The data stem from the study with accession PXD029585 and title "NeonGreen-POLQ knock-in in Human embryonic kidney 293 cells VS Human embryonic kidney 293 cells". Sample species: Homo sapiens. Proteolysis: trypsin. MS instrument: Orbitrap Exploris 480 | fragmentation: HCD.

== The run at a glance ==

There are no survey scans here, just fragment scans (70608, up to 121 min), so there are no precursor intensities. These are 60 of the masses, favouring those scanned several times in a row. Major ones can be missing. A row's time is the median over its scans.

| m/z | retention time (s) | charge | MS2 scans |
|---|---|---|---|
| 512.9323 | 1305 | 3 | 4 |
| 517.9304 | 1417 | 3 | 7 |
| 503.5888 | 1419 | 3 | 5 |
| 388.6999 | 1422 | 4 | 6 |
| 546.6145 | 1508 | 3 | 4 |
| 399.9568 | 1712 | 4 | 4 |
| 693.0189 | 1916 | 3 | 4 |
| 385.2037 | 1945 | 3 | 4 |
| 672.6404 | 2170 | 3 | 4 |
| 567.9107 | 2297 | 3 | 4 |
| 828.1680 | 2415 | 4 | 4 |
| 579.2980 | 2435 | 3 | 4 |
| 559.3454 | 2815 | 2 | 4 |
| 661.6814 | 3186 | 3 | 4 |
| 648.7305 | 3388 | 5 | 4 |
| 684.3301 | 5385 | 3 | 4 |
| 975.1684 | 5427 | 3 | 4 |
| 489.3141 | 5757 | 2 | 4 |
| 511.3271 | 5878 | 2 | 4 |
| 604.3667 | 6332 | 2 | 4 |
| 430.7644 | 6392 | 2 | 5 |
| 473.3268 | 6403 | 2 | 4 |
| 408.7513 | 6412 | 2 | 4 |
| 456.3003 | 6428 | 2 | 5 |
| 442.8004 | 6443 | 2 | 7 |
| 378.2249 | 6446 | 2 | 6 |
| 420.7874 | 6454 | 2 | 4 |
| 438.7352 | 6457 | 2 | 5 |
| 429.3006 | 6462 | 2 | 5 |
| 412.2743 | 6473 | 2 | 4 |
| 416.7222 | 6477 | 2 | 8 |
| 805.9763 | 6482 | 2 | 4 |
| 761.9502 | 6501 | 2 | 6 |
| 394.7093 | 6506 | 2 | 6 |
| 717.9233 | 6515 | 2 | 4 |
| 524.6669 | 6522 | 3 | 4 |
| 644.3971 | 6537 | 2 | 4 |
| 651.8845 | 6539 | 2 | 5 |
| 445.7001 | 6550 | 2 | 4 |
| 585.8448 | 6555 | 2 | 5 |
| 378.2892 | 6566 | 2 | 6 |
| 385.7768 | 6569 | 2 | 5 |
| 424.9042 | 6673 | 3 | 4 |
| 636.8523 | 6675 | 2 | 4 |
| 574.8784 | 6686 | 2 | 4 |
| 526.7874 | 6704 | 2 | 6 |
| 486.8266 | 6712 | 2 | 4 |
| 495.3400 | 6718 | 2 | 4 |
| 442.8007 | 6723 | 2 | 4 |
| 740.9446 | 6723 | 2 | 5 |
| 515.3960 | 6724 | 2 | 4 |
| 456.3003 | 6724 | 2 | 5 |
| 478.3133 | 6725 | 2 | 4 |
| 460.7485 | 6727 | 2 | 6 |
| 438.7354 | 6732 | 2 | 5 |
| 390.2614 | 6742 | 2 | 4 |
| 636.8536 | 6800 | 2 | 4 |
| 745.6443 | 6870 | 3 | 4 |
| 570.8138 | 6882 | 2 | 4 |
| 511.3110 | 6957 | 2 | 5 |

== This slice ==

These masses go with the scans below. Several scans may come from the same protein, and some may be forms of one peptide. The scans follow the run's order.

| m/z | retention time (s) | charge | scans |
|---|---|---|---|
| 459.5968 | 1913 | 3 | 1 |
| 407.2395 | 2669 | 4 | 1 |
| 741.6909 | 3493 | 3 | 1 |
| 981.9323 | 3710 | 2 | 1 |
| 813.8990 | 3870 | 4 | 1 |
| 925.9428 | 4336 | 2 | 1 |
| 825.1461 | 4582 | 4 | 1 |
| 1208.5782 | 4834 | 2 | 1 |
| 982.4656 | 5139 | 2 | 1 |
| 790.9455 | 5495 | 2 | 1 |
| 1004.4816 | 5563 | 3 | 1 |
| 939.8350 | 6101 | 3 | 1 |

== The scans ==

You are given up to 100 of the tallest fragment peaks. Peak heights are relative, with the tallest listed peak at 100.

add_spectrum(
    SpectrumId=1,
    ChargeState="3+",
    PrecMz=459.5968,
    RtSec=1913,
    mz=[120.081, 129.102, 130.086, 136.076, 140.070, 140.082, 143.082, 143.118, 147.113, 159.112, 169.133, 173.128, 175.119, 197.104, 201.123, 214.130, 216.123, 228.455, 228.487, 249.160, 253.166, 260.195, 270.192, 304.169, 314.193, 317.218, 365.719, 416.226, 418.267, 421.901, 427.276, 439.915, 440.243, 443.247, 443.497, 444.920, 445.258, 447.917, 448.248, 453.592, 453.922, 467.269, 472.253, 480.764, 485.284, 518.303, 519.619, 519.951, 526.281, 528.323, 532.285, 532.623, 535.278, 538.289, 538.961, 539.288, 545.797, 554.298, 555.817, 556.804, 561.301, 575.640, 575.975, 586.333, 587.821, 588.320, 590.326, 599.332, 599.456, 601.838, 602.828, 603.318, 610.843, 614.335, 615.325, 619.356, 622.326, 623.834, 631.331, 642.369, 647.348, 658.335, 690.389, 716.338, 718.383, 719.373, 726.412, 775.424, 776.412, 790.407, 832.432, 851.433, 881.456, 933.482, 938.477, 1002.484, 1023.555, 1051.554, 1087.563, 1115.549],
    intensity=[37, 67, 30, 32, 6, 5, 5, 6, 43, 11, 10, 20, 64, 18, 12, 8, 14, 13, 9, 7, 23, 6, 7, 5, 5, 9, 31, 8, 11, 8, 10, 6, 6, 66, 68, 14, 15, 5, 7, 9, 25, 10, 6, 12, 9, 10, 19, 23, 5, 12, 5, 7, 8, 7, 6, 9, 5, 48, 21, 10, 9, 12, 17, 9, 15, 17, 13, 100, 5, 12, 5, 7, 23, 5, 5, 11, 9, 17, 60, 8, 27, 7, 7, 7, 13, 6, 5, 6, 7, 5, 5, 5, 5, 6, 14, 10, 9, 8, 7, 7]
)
Explained peaks: y1 +R at 175.119; y6(2+) at 365.719; y8(2+) +TE at 480.764; y9(2+) +F at 554.298; y10(3+) +R at 421.901; b2 +LR at 270.192; b4 +FT at 518.303; b5 +E at 647.348; b6 +A at 718.383; b7 +N at 832.432; b8 +T at 933.482; b10(2+) +LR at 601.838; y2-NH3 at 314.193; y3-NH3 at 427.276; y4-NH3 at 528.323; y5-NH3 at 642.369; y8-NH3(2+) at 472.253; y10-NH3(2+) at 623.834; b2-NH3 at 253.166; a5 at 619.356; a6 at 690.389; p-H2O(3+) at 453.592; p-NH3(3+) at 453.922; int. NTLR at 485.284; Imm-F at 120.081
Top candidate: LRFTEANTLRR
ID confidence: 99%
Source protein: Zinc finger protein 524 (ZNF524, Q96C55)
Probably mixed in: ISVREPM[+15.9949]QTGIK, 3+, precursor 458.92. Ions: y1 at 147.113; b2 at 201.123; y2 at 260.195; y3 at 317.218; y4 at 418.267; y7 at 790.407; b10 at 1115.549

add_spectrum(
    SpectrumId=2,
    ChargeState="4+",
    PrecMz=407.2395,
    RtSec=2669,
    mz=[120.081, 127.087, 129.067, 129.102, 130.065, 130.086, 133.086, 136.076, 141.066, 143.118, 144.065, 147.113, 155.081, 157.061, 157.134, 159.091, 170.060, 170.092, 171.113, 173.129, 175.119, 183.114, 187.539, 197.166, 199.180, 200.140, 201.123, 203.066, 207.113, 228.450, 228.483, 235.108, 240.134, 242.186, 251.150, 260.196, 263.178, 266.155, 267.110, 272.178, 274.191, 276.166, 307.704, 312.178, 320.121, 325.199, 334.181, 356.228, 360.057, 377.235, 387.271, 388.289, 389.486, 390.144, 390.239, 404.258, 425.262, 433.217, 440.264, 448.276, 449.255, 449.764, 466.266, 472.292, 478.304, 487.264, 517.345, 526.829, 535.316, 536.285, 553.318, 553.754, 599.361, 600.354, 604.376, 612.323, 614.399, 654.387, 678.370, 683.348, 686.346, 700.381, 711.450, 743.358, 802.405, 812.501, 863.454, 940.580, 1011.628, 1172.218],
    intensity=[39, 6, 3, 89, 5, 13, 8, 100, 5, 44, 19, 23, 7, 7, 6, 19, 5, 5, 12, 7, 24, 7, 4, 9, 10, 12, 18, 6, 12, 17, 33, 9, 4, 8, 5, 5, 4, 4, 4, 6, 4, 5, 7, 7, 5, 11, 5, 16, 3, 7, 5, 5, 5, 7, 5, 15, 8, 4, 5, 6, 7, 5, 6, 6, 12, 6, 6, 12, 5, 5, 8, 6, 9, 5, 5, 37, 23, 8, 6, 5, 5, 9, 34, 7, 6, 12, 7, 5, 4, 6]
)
Explained peaks: y1 +K at 147.113; y3 +TR at 404.258; y4 +I at 517.345; y5 +P at 614.399; y5(2+) at 307.704; y6 +P at 711.450; y6(2+) at 356.228; y7 +T at 812.501; y8 +K at 940.580; y9 +A at 1011.628; y10(2+) +W at 599.361; b2 +LS at 201.123; b6 at 686.346; y1-H2O at 129.102; y1-NH3 at 130.086; b2-H2O at 183.114; a2 at 173.129; int. WAKT at 487.264; Imm-W at 159.091
Top candidate: LSDIWAKTPPITRK
ID confidence: 99%
Source protein: 7-dehydrocholesterol reductase (DHCR7, Q9UBM7)

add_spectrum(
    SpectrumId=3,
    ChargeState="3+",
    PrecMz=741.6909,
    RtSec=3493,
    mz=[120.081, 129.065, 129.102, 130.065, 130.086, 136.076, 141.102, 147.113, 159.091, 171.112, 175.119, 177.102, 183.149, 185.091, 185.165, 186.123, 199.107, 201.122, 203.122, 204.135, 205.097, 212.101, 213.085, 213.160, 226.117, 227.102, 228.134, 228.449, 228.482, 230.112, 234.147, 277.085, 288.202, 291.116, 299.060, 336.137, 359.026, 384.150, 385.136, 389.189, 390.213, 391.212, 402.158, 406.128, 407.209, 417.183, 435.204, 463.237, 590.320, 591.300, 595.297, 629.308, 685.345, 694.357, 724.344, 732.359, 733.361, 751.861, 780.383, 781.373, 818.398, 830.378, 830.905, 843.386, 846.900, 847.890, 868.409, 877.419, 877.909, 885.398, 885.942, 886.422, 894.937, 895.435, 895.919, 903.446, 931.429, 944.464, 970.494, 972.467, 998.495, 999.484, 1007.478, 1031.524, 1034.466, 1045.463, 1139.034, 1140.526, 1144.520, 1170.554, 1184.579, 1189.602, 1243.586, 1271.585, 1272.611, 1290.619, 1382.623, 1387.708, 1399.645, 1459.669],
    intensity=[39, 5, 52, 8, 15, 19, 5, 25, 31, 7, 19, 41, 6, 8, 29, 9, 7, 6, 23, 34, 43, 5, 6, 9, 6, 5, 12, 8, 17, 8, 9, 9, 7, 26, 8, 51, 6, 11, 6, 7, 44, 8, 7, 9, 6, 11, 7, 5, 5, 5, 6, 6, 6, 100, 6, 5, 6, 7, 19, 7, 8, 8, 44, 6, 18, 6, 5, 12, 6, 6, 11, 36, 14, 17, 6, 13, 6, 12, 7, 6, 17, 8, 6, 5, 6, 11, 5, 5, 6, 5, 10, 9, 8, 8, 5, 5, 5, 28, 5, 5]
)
Explained peaks: y1 +K at 147.113; y2 +G at 204.135; y3 +W at 390.213; y5 +SI at 590.320; y10 at 1031.524; y12 +GT at 1189.602; y12(2+) at 595.297; y14 +PT at 1387.708; y14(2+) at 694.357; y15(2+) +D at 751.861; y16(2+) +G at 780.383; y17(2+) +T at 830.905; y18(2+) +Q at 894.937; y19(2+) +V at 944.464; b2 +GF at 205.097; b3 +M at 336.137; b4 +V at 435.204; b10 at 1034.466; y1-H2O at 129.102; y1-NH3 at 130.086; y2-H2O at 186.123; y14-H2O(2+) at 685.345; y18-H2O(2+) at 885.942; y18-NH3(2+) at 886.422; a2 at 177.102; a4 at 407.209; int. PT-CO at 171.112; int. DP-CO at 185.091; int. PT at 199.107; int. SI at 201.122; int. QT-H2O at 212.101; int. DP at 213.085; int. VQ at 228.134; int. QT at 230.112; int. QTGD at 402.158; Imm-F at 120.081; Imm-W at 159.091; y18(2+) isotope at 895.435
Top candidate: GFMVQTGDPTGTGRGGNSIWGK
ID confidence: 99%
Source protein: Peptidyl-prolyl cis-trans isomerase-like 3 (PPIL3, Q9H2H8)

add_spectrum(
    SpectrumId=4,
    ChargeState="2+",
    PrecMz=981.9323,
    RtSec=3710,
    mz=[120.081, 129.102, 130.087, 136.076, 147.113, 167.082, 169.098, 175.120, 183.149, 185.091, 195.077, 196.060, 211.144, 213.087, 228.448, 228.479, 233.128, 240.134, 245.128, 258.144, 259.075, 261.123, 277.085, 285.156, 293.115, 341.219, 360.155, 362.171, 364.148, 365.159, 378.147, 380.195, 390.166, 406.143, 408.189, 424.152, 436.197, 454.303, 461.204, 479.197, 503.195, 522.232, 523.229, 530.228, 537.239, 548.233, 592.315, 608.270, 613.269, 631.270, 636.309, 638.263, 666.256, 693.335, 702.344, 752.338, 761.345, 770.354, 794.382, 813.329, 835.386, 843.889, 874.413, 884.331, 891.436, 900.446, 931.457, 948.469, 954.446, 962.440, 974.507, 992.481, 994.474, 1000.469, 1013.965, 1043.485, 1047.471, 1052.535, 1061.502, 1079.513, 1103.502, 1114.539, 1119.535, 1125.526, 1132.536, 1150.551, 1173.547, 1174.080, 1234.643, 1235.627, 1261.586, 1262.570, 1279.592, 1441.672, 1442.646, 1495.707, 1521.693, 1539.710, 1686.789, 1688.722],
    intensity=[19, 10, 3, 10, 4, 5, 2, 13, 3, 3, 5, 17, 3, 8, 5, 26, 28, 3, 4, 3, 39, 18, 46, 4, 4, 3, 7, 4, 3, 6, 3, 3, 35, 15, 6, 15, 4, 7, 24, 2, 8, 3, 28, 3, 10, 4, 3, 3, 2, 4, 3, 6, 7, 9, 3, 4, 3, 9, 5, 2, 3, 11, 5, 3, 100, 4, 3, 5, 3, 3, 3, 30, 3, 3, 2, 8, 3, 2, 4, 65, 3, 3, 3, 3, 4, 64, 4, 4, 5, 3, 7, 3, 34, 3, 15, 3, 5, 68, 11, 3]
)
Explained peaks: y1 +R at 175.120; y3 +SC at 365.159; y4 +A at 436.197; y5 +S at 523.229; y6 +I at 636.309; y7 +G at 693.335; y8 +T at 794.382; y9 +P at 891.436; y10 +T at 992.481; y11 +S at 1079.513; y12 +A at 1150.551; y13 +E at 1279.592; y14 +Y at 1442.646; y15 +P at 1539.710; y15(2+) at 770.354; y16 +F at 1686.789; y16(2+) at 843.889; b2 +EM[+15.9949] at 277.085; b3 +F at 424.152; y9-NH3 at 874.413; y11-H2O at 1061.502; y12-H2O at 1132.536; y13-H2O at 1261.586; y13-NH3 at 1262.570; y15-H2O at 1521.693; y15-H2O(2+) at 761.345; y16-NH3(2+) at 835.386; b2-CH4SO at 213.087; b2-H2O at 259.075; b3-CH4SO at 360.155; b3-H2O at 406.143; b4-H2O at 503.195; b5-H2O at 666.256; int. PY-CO at 233.128; int. GIS-H2O at 240.134; int. FP at 245.128; int. GIS at 258.144; int. PY at 261.123; int. YE at 293.115; int. YEA at 364.148; int. PYE at 390.166; int. FPY at 408.189; int. PYEA at 461.204; int. PYEAS at 548.233; Imm-F at 120.081; Imm-Y at 136.076
Top candidate: EM[+15.9949]FPYEASTPTGISASCR
ID confidence: 99%
Source protein: Lamina-associated polypeptide 2, isoforms beta/gamma (TMPO, P42167)

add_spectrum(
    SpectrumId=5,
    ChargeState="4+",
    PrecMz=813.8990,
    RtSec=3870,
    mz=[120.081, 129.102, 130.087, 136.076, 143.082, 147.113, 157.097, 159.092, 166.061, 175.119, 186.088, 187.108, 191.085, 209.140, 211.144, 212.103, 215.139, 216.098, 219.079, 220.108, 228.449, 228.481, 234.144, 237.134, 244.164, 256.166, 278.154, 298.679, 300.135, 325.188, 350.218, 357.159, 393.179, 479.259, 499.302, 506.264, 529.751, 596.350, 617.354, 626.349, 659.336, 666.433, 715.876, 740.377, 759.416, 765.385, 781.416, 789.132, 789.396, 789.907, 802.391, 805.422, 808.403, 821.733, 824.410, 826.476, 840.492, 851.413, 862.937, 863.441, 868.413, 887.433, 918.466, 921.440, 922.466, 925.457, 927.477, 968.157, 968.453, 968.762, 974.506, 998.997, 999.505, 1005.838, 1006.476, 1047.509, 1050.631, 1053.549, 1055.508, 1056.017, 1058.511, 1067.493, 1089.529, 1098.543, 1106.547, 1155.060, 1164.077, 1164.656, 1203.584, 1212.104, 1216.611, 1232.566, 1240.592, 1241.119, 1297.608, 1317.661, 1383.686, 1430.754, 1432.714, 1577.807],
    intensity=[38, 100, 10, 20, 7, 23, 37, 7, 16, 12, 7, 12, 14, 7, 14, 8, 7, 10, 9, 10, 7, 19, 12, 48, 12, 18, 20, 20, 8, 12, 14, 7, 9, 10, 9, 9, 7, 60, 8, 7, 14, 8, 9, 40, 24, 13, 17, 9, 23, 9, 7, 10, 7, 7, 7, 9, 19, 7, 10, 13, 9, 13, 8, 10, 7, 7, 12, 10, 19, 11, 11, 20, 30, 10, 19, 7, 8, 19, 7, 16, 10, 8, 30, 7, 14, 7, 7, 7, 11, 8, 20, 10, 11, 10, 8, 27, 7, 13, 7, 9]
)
Explained peaks: y1 +K at 147.113; y2 +M at 278.154; y3 +D at 393.179; y4 +L at 506.264; y6 +PH at 740.377; y9 +GKQ at 1053.549; y10 +Y at 1216.611; y11 +T at 1317.661; y11(2+) at 659.336; y12 +I at 1430.754; y12(2+) at 715.876; y13 +F at 1577.807; y14(2+) +F at 862.937; y17(2+) +GSQ at 998.997; y18(2+) +N at 1056.017; y19(2+) +T at 1106.547; y21(2+) +PN at 1212.104; y21(3+) at 808.403; y22(2+) +G at 1240.592; y23(2+) +N at 1297.608; b2 +GV at 157.097; b3 +V at 256.166; y1-NH3 at 130.087; y7-NH3 at 851.413; y15-NH3(2+) at 918.466; y18-NH3(2+) at 1047.509; y20-NH3(2+) at 1155.060; y21-NH3(2+) at 1203.584; b4-H2O at 325.188; a2 at 129.102; int. AN at 186.088; int. VS at 187.108; int. SM-CO at 191.085; int. PN at 212.103; int. IT at 215.139; int. NT at 216.098; int. SM at 219.079; Imm-F at 120.081; Imm-Y at 136.076; y14(2+) isotope at 863.441; y17(2+) isotope at 999.505
Top candidate: GVVSMANNGPNTNGSQFFITYGKQPHLDMK
ID confidence: 90%
Source protein: Peptidyl-prolyl cis-trans isomerase-like 3 (PPIL3, Q9H2H8)

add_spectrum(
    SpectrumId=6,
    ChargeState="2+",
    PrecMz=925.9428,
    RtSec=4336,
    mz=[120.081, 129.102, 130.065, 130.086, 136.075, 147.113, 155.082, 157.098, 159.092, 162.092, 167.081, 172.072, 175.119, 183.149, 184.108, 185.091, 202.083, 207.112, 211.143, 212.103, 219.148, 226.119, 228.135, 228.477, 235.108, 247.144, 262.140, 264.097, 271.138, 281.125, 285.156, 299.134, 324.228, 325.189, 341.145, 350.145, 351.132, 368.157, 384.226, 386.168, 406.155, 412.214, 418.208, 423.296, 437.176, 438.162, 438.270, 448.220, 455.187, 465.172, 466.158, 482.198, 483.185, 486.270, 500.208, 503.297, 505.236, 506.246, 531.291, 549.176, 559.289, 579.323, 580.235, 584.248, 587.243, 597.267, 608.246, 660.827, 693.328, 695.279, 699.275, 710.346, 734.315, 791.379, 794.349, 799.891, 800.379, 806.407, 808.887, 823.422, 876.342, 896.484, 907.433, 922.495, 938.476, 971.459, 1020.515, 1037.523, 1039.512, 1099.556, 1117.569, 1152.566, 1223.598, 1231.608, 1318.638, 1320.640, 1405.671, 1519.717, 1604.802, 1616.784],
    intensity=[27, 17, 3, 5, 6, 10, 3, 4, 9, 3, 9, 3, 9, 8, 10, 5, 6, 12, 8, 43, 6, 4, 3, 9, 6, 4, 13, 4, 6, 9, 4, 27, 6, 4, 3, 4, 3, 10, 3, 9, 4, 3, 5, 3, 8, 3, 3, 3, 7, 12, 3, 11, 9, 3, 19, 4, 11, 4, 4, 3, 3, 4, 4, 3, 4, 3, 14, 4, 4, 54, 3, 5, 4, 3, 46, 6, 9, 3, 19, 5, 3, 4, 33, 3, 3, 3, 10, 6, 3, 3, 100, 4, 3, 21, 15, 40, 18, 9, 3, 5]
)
Explained peaks: y1 +K at 147.113; y2 +D at 262.140; y3 +W at 448.220; y4 +G at 505.236; y5 +C at 608.246; y6 +S at 695.279; y7 +V at 794.349; y8 +I at 907.433; y9 +I at 1020.515; y10 +P at 1117.569; y10(2+) at 559.289; y11 +N at 1231.608; y12 +S at 1318.638; y13 +S at 1405.671; y14 +N at 1519.717; y15 +P at 1616.784; y15(2+) at 808.887; b2 +FS at 235.108; b7 at 734.315; y1-H2O at 129.102; y1-NH3 at 130.086; y10-H2O at 1099.556; y15-H2O(2+) at 799.891; y15-NH3(2+) at 800.379; b10-H2O at 1039.512; a2 at 207.112; int. SP-CO at 157.098; int. SP-H2O at 167.081; int. PI-CO at 183.149; int. PN-CO at 184.108; int. SP at 185.091; int. NS at 202.083; int. PI at 211.143; int. PN at 212.103; int. SPN-H2O at 281.125; int. SPN at 299.134; int. PII at 324.228; int. NPI at 325.189; int. SPNS at 386.168; int. PIIV at 423.296; int. NPII at 438.270; int. PNSSN at 500.208; Imm-F at 120.081; Imm-W at 159.092
Top candidate: FSPNSSNPIIVSCGWDK
ID confidence: 99%
Source protein: Small ribosomal subunit protein RACK1 (RACK1, P63244)

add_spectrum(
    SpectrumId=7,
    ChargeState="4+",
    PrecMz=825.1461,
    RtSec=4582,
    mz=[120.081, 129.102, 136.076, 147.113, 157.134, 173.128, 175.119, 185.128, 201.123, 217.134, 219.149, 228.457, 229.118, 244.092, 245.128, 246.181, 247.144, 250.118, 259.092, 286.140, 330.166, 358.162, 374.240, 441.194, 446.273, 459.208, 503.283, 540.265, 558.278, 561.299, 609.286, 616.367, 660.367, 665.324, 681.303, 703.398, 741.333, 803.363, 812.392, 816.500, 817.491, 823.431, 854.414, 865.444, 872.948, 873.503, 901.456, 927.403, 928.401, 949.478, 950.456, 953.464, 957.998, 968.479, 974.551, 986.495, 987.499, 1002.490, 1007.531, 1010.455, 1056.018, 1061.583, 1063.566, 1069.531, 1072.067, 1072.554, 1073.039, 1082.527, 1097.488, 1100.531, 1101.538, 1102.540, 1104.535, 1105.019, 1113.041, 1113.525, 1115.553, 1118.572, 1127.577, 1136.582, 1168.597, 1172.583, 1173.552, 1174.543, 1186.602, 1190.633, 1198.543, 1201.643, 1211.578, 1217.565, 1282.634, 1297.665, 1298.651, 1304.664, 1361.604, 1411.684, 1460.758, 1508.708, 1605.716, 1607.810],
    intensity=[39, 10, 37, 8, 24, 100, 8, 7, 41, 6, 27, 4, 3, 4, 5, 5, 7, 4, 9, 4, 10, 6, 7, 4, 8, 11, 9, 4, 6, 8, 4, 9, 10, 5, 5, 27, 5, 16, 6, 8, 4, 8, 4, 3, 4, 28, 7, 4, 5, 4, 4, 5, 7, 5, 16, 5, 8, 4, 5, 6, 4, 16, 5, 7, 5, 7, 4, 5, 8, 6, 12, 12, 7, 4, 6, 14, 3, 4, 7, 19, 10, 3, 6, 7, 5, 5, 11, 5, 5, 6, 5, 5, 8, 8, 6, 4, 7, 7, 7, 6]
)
Explained peaks: y1 +R at 175.119; y8 at 1010.455; y9 +S at 1097.488; y10 +T at 1198.543; y11 +Y at 1361.604; y11(2+) at 681.303; y13 +PF at 1605.716; y13(2+) at 803.363; y18(2+) at 1113.041; b2 +AI at 185.128; b10 at 1186.602; b10-H2O at 1168.597; a2 at 157.134; int. DIE at 358.162; Imm-F at 120.081; Imm-Y at 136.076
Top candidate: AIYDIERPDLITYEPFYTSGYDDKQER
ID confidence: 90%
Source protein: Actin-binding LIM protein 1 (ABLIM1, O14639)

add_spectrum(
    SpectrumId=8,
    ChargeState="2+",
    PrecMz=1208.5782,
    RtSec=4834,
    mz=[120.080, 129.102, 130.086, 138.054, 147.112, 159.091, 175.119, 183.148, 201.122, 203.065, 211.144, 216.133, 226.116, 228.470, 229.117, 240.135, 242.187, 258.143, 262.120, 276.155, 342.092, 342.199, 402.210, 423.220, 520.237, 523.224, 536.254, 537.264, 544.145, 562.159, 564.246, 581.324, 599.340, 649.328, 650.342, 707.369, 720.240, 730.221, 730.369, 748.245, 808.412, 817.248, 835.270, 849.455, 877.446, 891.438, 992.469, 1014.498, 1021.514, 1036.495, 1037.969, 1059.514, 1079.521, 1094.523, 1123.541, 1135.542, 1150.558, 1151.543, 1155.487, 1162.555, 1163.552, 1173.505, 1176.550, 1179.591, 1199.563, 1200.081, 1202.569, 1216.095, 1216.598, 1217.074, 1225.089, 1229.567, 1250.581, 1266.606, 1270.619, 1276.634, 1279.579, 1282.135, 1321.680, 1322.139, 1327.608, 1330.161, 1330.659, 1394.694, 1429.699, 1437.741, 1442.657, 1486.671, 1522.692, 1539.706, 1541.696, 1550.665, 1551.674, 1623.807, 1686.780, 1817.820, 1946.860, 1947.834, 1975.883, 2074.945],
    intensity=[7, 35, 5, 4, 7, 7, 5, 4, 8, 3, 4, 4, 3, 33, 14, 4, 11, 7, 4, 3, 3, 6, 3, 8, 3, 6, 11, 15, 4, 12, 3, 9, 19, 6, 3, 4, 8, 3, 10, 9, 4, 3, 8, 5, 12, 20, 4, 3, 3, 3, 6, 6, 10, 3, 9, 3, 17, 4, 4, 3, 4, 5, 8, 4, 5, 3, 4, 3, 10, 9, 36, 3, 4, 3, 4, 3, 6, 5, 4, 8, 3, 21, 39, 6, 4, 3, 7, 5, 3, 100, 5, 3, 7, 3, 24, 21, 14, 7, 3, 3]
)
Compared with scan 4, the neutral mass is about 453.29 Da heavier. Shared peaks include scan 4's y9, y10, y11, y12, y13, y14, y15 and y16. Shifted by that mass: that scan's b2 to 730.369 (b6 here), b3 to 877.446 (b7 here).
Explained peaks: y1 +R at 175.119; y5 at 523.224; y9 at 891.438; y10 +T at 992.469; y11 +S at 1079.521; y12 +A at 1150.558; y13 +E at 1279.579; y14 +Y at 1442.657; y15 +P at 1539.706; y16 +F at 1686.780; y17 +M at 1817.820; y18 +E at 1946.860; y19 +K at 2074.945; y19(2+) at 1037.969; y20(2+) +L at 1094.523; b2 +DI at 229.117; b3 +L at 342.199; b5 +KE at 599.340; b6 +M at 730.369; b7 +F at 877.446; b10 +PYE at 1266.606; y15-NH3 at 1522.692; b5-H2O at 581.324; a2 at 201.122; a7 at 849.455; p-H2O(2+) at 1199.563; p-NH3(2+) at 1200.081; int. KE-H2O at 240.135; int. LK at 242.187; int. KE at 258.143; int. KEMF at 536.254; Imm-F at 120.080
Top candidate: DILKEMFPYEASTPTGISASCR
ID confidence: 99%
Source protein: Lamina-associated polypeptide 2, isoforms beta/gamma (TMPO, P42167)

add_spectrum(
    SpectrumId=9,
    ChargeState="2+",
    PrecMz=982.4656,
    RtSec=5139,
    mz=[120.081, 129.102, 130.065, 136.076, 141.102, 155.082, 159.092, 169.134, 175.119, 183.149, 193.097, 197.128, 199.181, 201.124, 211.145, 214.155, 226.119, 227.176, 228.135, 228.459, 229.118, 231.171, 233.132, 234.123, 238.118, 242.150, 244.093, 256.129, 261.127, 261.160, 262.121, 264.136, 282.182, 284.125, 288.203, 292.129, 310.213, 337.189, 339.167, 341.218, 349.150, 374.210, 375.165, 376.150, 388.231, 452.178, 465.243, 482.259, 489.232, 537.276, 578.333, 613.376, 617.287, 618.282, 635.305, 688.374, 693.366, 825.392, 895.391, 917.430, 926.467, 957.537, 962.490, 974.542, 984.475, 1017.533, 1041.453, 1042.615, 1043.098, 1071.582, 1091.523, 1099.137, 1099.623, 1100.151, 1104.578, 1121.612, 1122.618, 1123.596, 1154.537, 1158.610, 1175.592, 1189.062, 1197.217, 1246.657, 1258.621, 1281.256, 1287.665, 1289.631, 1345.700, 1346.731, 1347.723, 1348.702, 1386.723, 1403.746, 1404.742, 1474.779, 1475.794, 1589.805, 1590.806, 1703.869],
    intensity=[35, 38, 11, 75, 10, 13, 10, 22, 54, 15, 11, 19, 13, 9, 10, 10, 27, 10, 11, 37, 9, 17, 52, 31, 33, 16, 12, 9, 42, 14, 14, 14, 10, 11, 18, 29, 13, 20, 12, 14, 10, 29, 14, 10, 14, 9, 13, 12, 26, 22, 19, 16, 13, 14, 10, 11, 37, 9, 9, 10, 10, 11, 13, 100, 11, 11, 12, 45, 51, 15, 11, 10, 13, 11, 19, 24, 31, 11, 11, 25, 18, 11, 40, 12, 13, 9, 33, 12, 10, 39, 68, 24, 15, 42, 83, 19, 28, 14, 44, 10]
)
Explained peaks: y2 +LV at 231.171; b2 +QY at 292.129; b5 +TIE at 635.305; b8 +YDQ at 1041.453; b9 +I at 1154.537; y3-H2O at 341.218; b3-H2O at 375.165; b3-NH3 at 376.150; b4-NH3 at 489.232; b5-H2O at 617.287; b5-NH3 at 618.282; b7-H2O at 895.391; a2 at 264.136; Imm-Y at 136.076
Top candidate: QYTIEYDQISGSGYQLV
ID confidence: 90%
Source protein: Palmitoyltransferase ZDHHC17 (ZDHHC17, Q8IUH5)
Probably mixed in: M[+15.9949]LLDAGPQFPAIGVGSFAR, 2+, precursor 982.01. Ions: y1 at 175.119; b2 at 261.127; b3 at 374.210; y5 at 537.276; y7 at 693.366; y10 at 974.542; y11 at 1121.612; y13 at 1346.731; y14 at 1403.746; y15 at 1474.779; y16 at 1589.805

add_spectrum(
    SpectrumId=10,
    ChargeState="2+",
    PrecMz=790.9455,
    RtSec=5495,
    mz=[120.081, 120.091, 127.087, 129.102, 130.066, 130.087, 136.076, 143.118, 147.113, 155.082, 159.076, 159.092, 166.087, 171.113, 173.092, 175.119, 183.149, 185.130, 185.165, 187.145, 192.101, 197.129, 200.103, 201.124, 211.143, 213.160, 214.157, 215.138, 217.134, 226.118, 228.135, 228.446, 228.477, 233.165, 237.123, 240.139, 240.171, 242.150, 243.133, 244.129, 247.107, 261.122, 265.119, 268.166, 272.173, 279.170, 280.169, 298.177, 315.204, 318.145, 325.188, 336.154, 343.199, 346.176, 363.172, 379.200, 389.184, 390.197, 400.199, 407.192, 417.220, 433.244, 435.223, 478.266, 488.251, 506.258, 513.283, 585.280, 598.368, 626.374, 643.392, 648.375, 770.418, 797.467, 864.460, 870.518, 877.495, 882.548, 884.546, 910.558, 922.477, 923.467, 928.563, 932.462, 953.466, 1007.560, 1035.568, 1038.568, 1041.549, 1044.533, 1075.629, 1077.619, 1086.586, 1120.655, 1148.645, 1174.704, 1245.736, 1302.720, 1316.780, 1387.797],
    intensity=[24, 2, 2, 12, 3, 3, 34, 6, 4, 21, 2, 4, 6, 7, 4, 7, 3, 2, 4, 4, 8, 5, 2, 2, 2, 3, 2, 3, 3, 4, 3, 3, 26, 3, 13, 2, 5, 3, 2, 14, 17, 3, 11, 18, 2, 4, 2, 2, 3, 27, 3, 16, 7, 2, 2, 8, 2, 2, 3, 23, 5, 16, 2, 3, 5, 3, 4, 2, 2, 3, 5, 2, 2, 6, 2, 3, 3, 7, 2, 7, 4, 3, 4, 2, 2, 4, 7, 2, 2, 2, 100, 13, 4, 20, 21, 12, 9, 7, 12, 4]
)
Explained peaks: y1 +F at 166.087; y2 +I at 279.170; y4 +PG at 433.244; y9 at 1075.629; y10 +V at 1174.704; y11 +A at 1245.736; y12 +A at 1316.780; b2 +YT at 265.119; b3 +A at 336.154; b4 +A at 407.192; b5 +V at 506.258; b8 +PYR at 922.477; b9 +L at 1035.568; b10 +L at 1148.645; b12 +PG at 1302.720; b2-H2O at 247.107; b3-H2O at 318.145; b4-H2O at 389.184; b5-H2O at 488.251; a2 at 237.123; a4 at 379.200; a5 at 478.266; a10 at 1120.655; int. PG-CO at 127.087; int. AV-CO at 143.118; int. PG at 155.082; int. AV at 171.113; int. TA at 173.092; int. LP-CO at 183.149; int. VP at 197.129; int. LP at 211.143; int. TAA-H2O at 226.118; int. AAV at 242.150; int. TAA at 244.129; int. PY at 261.122; int. AVP at 268.166; int. TAAV at 343.199; int. PYRLL at 643.392; Imm-F at 120.081; Imm-Y at 136.076
Top candidate: YTAAVPYRLLPGIF
ID confidence: 99%
Source protein: 7-dehydrocholesterol reductase (DHCR7, Q9UBM7)

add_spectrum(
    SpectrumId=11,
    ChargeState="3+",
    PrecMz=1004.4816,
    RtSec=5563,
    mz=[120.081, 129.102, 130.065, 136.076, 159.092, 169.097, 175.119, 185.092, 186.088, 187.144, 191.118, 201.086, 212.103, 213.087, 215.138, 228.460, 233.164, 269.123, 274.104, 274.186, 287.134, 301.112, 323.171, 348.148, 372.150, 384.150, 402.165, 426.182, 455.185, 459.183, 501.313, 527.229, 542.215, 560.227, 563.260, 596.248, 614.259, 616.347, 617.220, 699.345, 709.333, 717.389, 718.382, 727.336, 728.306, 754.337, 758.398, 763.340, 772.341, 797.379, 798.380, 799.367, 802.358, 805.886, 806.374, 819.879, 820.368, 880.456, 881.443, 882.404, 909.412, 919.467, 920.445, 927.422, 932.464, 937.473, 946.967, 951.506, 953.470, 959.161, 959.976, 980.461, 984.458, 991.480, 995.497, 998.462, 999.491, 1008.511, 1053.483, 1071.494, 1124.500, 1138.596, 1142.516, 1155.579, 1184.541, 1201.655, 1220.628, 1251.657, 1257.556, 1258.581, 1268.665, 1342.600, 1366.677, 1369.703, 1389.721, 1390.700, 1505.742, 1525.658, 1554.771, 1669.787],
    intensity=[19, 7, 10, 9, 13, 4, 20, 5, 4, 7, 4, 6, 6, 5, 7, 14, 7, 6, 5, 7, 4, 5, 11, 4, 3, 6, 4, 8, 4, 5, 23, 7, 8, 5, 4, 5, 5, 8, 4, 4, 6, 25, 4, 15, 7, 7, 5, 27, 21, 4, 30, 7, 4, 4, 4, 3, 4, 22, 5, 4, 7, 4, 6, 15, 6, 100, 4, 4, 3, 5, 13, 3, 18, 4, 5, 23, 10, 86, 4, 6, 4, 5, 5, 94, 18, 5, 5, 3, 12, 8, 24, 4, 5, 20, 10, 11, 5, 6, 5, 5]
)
Explained peaks: y1 +R at 175.119; y2 +V at 274.186; y4 +NL at 501.313; y5 +D at 616.347; y6 +T at 717.389; y7 +Y at 880.456; y8 +G at 937.473; y9 +A at 1008.511; y10 +F at 1155.579; y11 +L at 1268.665; y12 +T at 1369.703; y14 +GQ at 1554.771; b2 +AE at 201.086; b9 at 927.422; b10 +A at 998.462; b11 +W at 1184.541; b13 +SA at 1342.600; y8-H2O at 919.467; y8-NH3 at 920.445; y9-NH3 at 991.480; y11-NH3 at 1251.657; b9-H2O at 909.412; b10-H2O at 980.461; int. GQ at 186.088; int. TL-CO at 187.144; int. TL at 215.138; int. GQT-H2O at 269.123; int. SAD at 274.104; int. GQT at 287.134; int. DGQ at 301.112; int. PPQ at 323.171; int. ADGQ at 372.150; int. PPQC at 426.182; int. PPQCT at 527.229; int. PPQCTS at 614.259; Imm-F at 120.081; Imm-Y at 136.076; Imm-W at 159.092
Top candidate: AEPPQCTSLAWSADGQTLFAGYTDNLVR
ID confidence: 99%
Source protein: Small ribosomal subunit protein RACK1 (RACK1, P63244)

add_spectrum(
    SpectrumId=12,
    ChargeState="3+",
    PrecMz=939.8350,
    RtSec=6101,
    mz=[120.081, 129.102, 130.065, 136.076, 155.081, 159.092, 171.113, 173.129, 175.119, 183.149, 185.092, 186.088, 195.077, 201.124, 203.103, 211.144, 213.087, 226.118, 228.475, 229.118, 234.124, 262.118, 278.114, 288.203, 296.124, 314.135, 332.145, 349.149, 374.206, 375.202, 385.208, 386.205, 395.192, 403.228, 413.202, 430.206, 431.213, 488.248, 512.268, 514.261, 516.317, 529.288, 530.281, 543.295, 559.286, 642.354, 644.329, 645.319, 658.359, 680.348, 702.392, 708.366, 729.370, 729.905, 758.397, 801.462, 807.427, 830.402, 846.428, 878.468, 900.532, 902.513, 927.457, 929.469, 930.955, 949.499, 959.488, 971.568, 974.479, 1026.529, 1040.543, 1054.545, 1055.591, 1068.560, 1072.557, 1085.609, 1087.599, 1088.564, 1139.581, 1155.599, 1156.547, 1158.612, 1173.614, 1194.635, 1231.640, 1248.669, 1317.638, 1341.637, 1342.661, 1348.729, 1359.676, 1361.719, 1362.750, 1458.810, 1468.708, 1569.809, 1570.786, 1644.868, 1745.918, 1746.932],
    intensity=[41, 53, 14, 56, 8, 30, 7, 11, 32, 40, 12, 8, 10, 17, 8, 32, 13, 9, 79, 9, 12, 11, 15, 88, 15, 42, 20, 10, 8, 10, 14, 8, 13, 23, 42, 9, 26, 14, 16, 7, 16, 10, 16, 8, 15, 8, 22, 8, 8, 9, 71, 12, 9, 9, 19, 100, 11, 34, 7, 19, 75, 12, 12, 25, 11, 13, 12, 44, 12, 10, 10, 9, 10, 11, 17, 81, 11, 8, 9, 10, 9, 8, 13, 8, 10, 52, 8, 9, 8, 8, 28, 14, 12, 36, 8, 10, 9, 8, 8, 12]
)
Explained peaks: y1 +R at 175.119; y2 +L at 288.203; y3 +D at 403.228; y4 +L at 516.317; y5 +W at 702.392; y6 +V at 801.462; y7 +V at 900.532; y8 +A at 971.568; y9 +N at 1085.609; y10 +Y at 1248.669; y12 +PL at 1458.810; y12(2+) at 729.905; y14 +GE at 1644.868; y15 +T at 1745.918; b3 +ETT at 332.145; b4 +V at 431.213; b5 +V at 530.281; b8 +WDK at 959.488; b9 +I at 1072.557; b10 +T at 1173.614; b12 +GE at 1359.676; b12(2+) at 680.348; b14 +PL at 1569.809; y3-NH3 at 386.205; y10-NH3 at 1231.640; b2-H2O at 213.087; b3-H2O at 314.135; b4-H2O at 413.202; b5-H2O at 512.268; b10-H2O at 1155.599; b12-NH3 at 1342.661; a2 at 203.103; int. AV at 171.113; int. TV-CO at 173.129; int. PL-CO at 183.149; int. NA at 186.088; int. TV at 201.124; int. PL at 211.144; int. LD at 229.118; int. YN at 278.114; int. YNA at 349.149; int. PLY at 374.206; int. WDK at 430.206; int. PLYN at 488.248; int. WDKI at 543.295; int. PLYNA at 559.286; int. PLYNAV at 658.359; Imm-Y at 136.076; Imm-W at 159.092; y15 isotope at 1746.932
Top candidate: ETTVVWDKITGEPLYNAVVWLDLR
ID confidence: 99%
Source protein: Glycerol kinase (GK, P32189) (or a close relative)

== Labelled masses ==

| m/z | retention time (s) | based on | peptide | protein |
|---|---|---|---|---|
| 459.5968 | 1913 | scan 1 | LRFTEANTLRR | ZNF524 |
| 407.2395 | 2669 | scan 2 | LSDIWAKTPPITRK | DHCR7 |
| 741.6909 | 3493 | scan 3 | GFMVQTGDPTGTGRGGNSIWGK | PPIL3 |
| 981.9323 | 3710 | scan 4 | EM[+15.9949]FPYEASTPTGISASCR | TMPO |
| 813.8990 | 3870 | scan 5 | GVVSMANNGPNTNGSQFFITYGKQPHLDMK | PPIL3 |
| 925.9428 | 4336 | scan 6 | FSPNSSNPIIVSCGWDK | RACK1 |
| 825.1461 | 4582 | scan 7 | AIYDIERPDLITYEPFYTSGYDDKQER | ABLIM1 |
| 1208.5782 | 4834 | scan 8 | DILKEMFPYEASTPTGISASCR | TMPO |
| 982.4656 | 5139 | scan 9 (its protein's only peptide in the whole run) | QYTIEYDQISGSGYQLV | ZDHHC17 (rests on one peptide) |
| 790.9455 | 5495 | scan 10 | YTAAVPYRLLPGIF | DHCR7 |
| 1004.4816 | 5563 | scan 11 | AEPPQCTSLAWSADGQTLFAGYTDNLVR | RACK1 |
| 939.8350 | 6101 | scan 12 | ETTVVWDKITGEPLYNAVVWLDLR | GK (or a close relative) |

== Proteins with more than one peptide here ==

- Scans 2 and 10: 2 peptides of 7-dehydrocholesterol reductase (DHCR7, Q9UBM7). These scans cover residues 82-95 and 462-475 of its 475 residues.
- Scans 3 and 5: 2 peptides of Peptidyl-prolyl cis-trans isomerase-like 3 (PPIL3, Q9H2H8). These scans cover residues 48-69 and 85-114 of its 161 residues.
- Scans 4 and 8: 2 peptides of Lamina-associated polypeptide 2, isoforms beta/gamma (TMPO, P42167). These scans cover residues 343-364 of its 454 residues.
- Scans 6 and 11: 2 peptides of Small ribosomal subunit protein RACK1 (RACK1, P63244). These scans cover residues 156-172 and 281-308 of its 317 residues.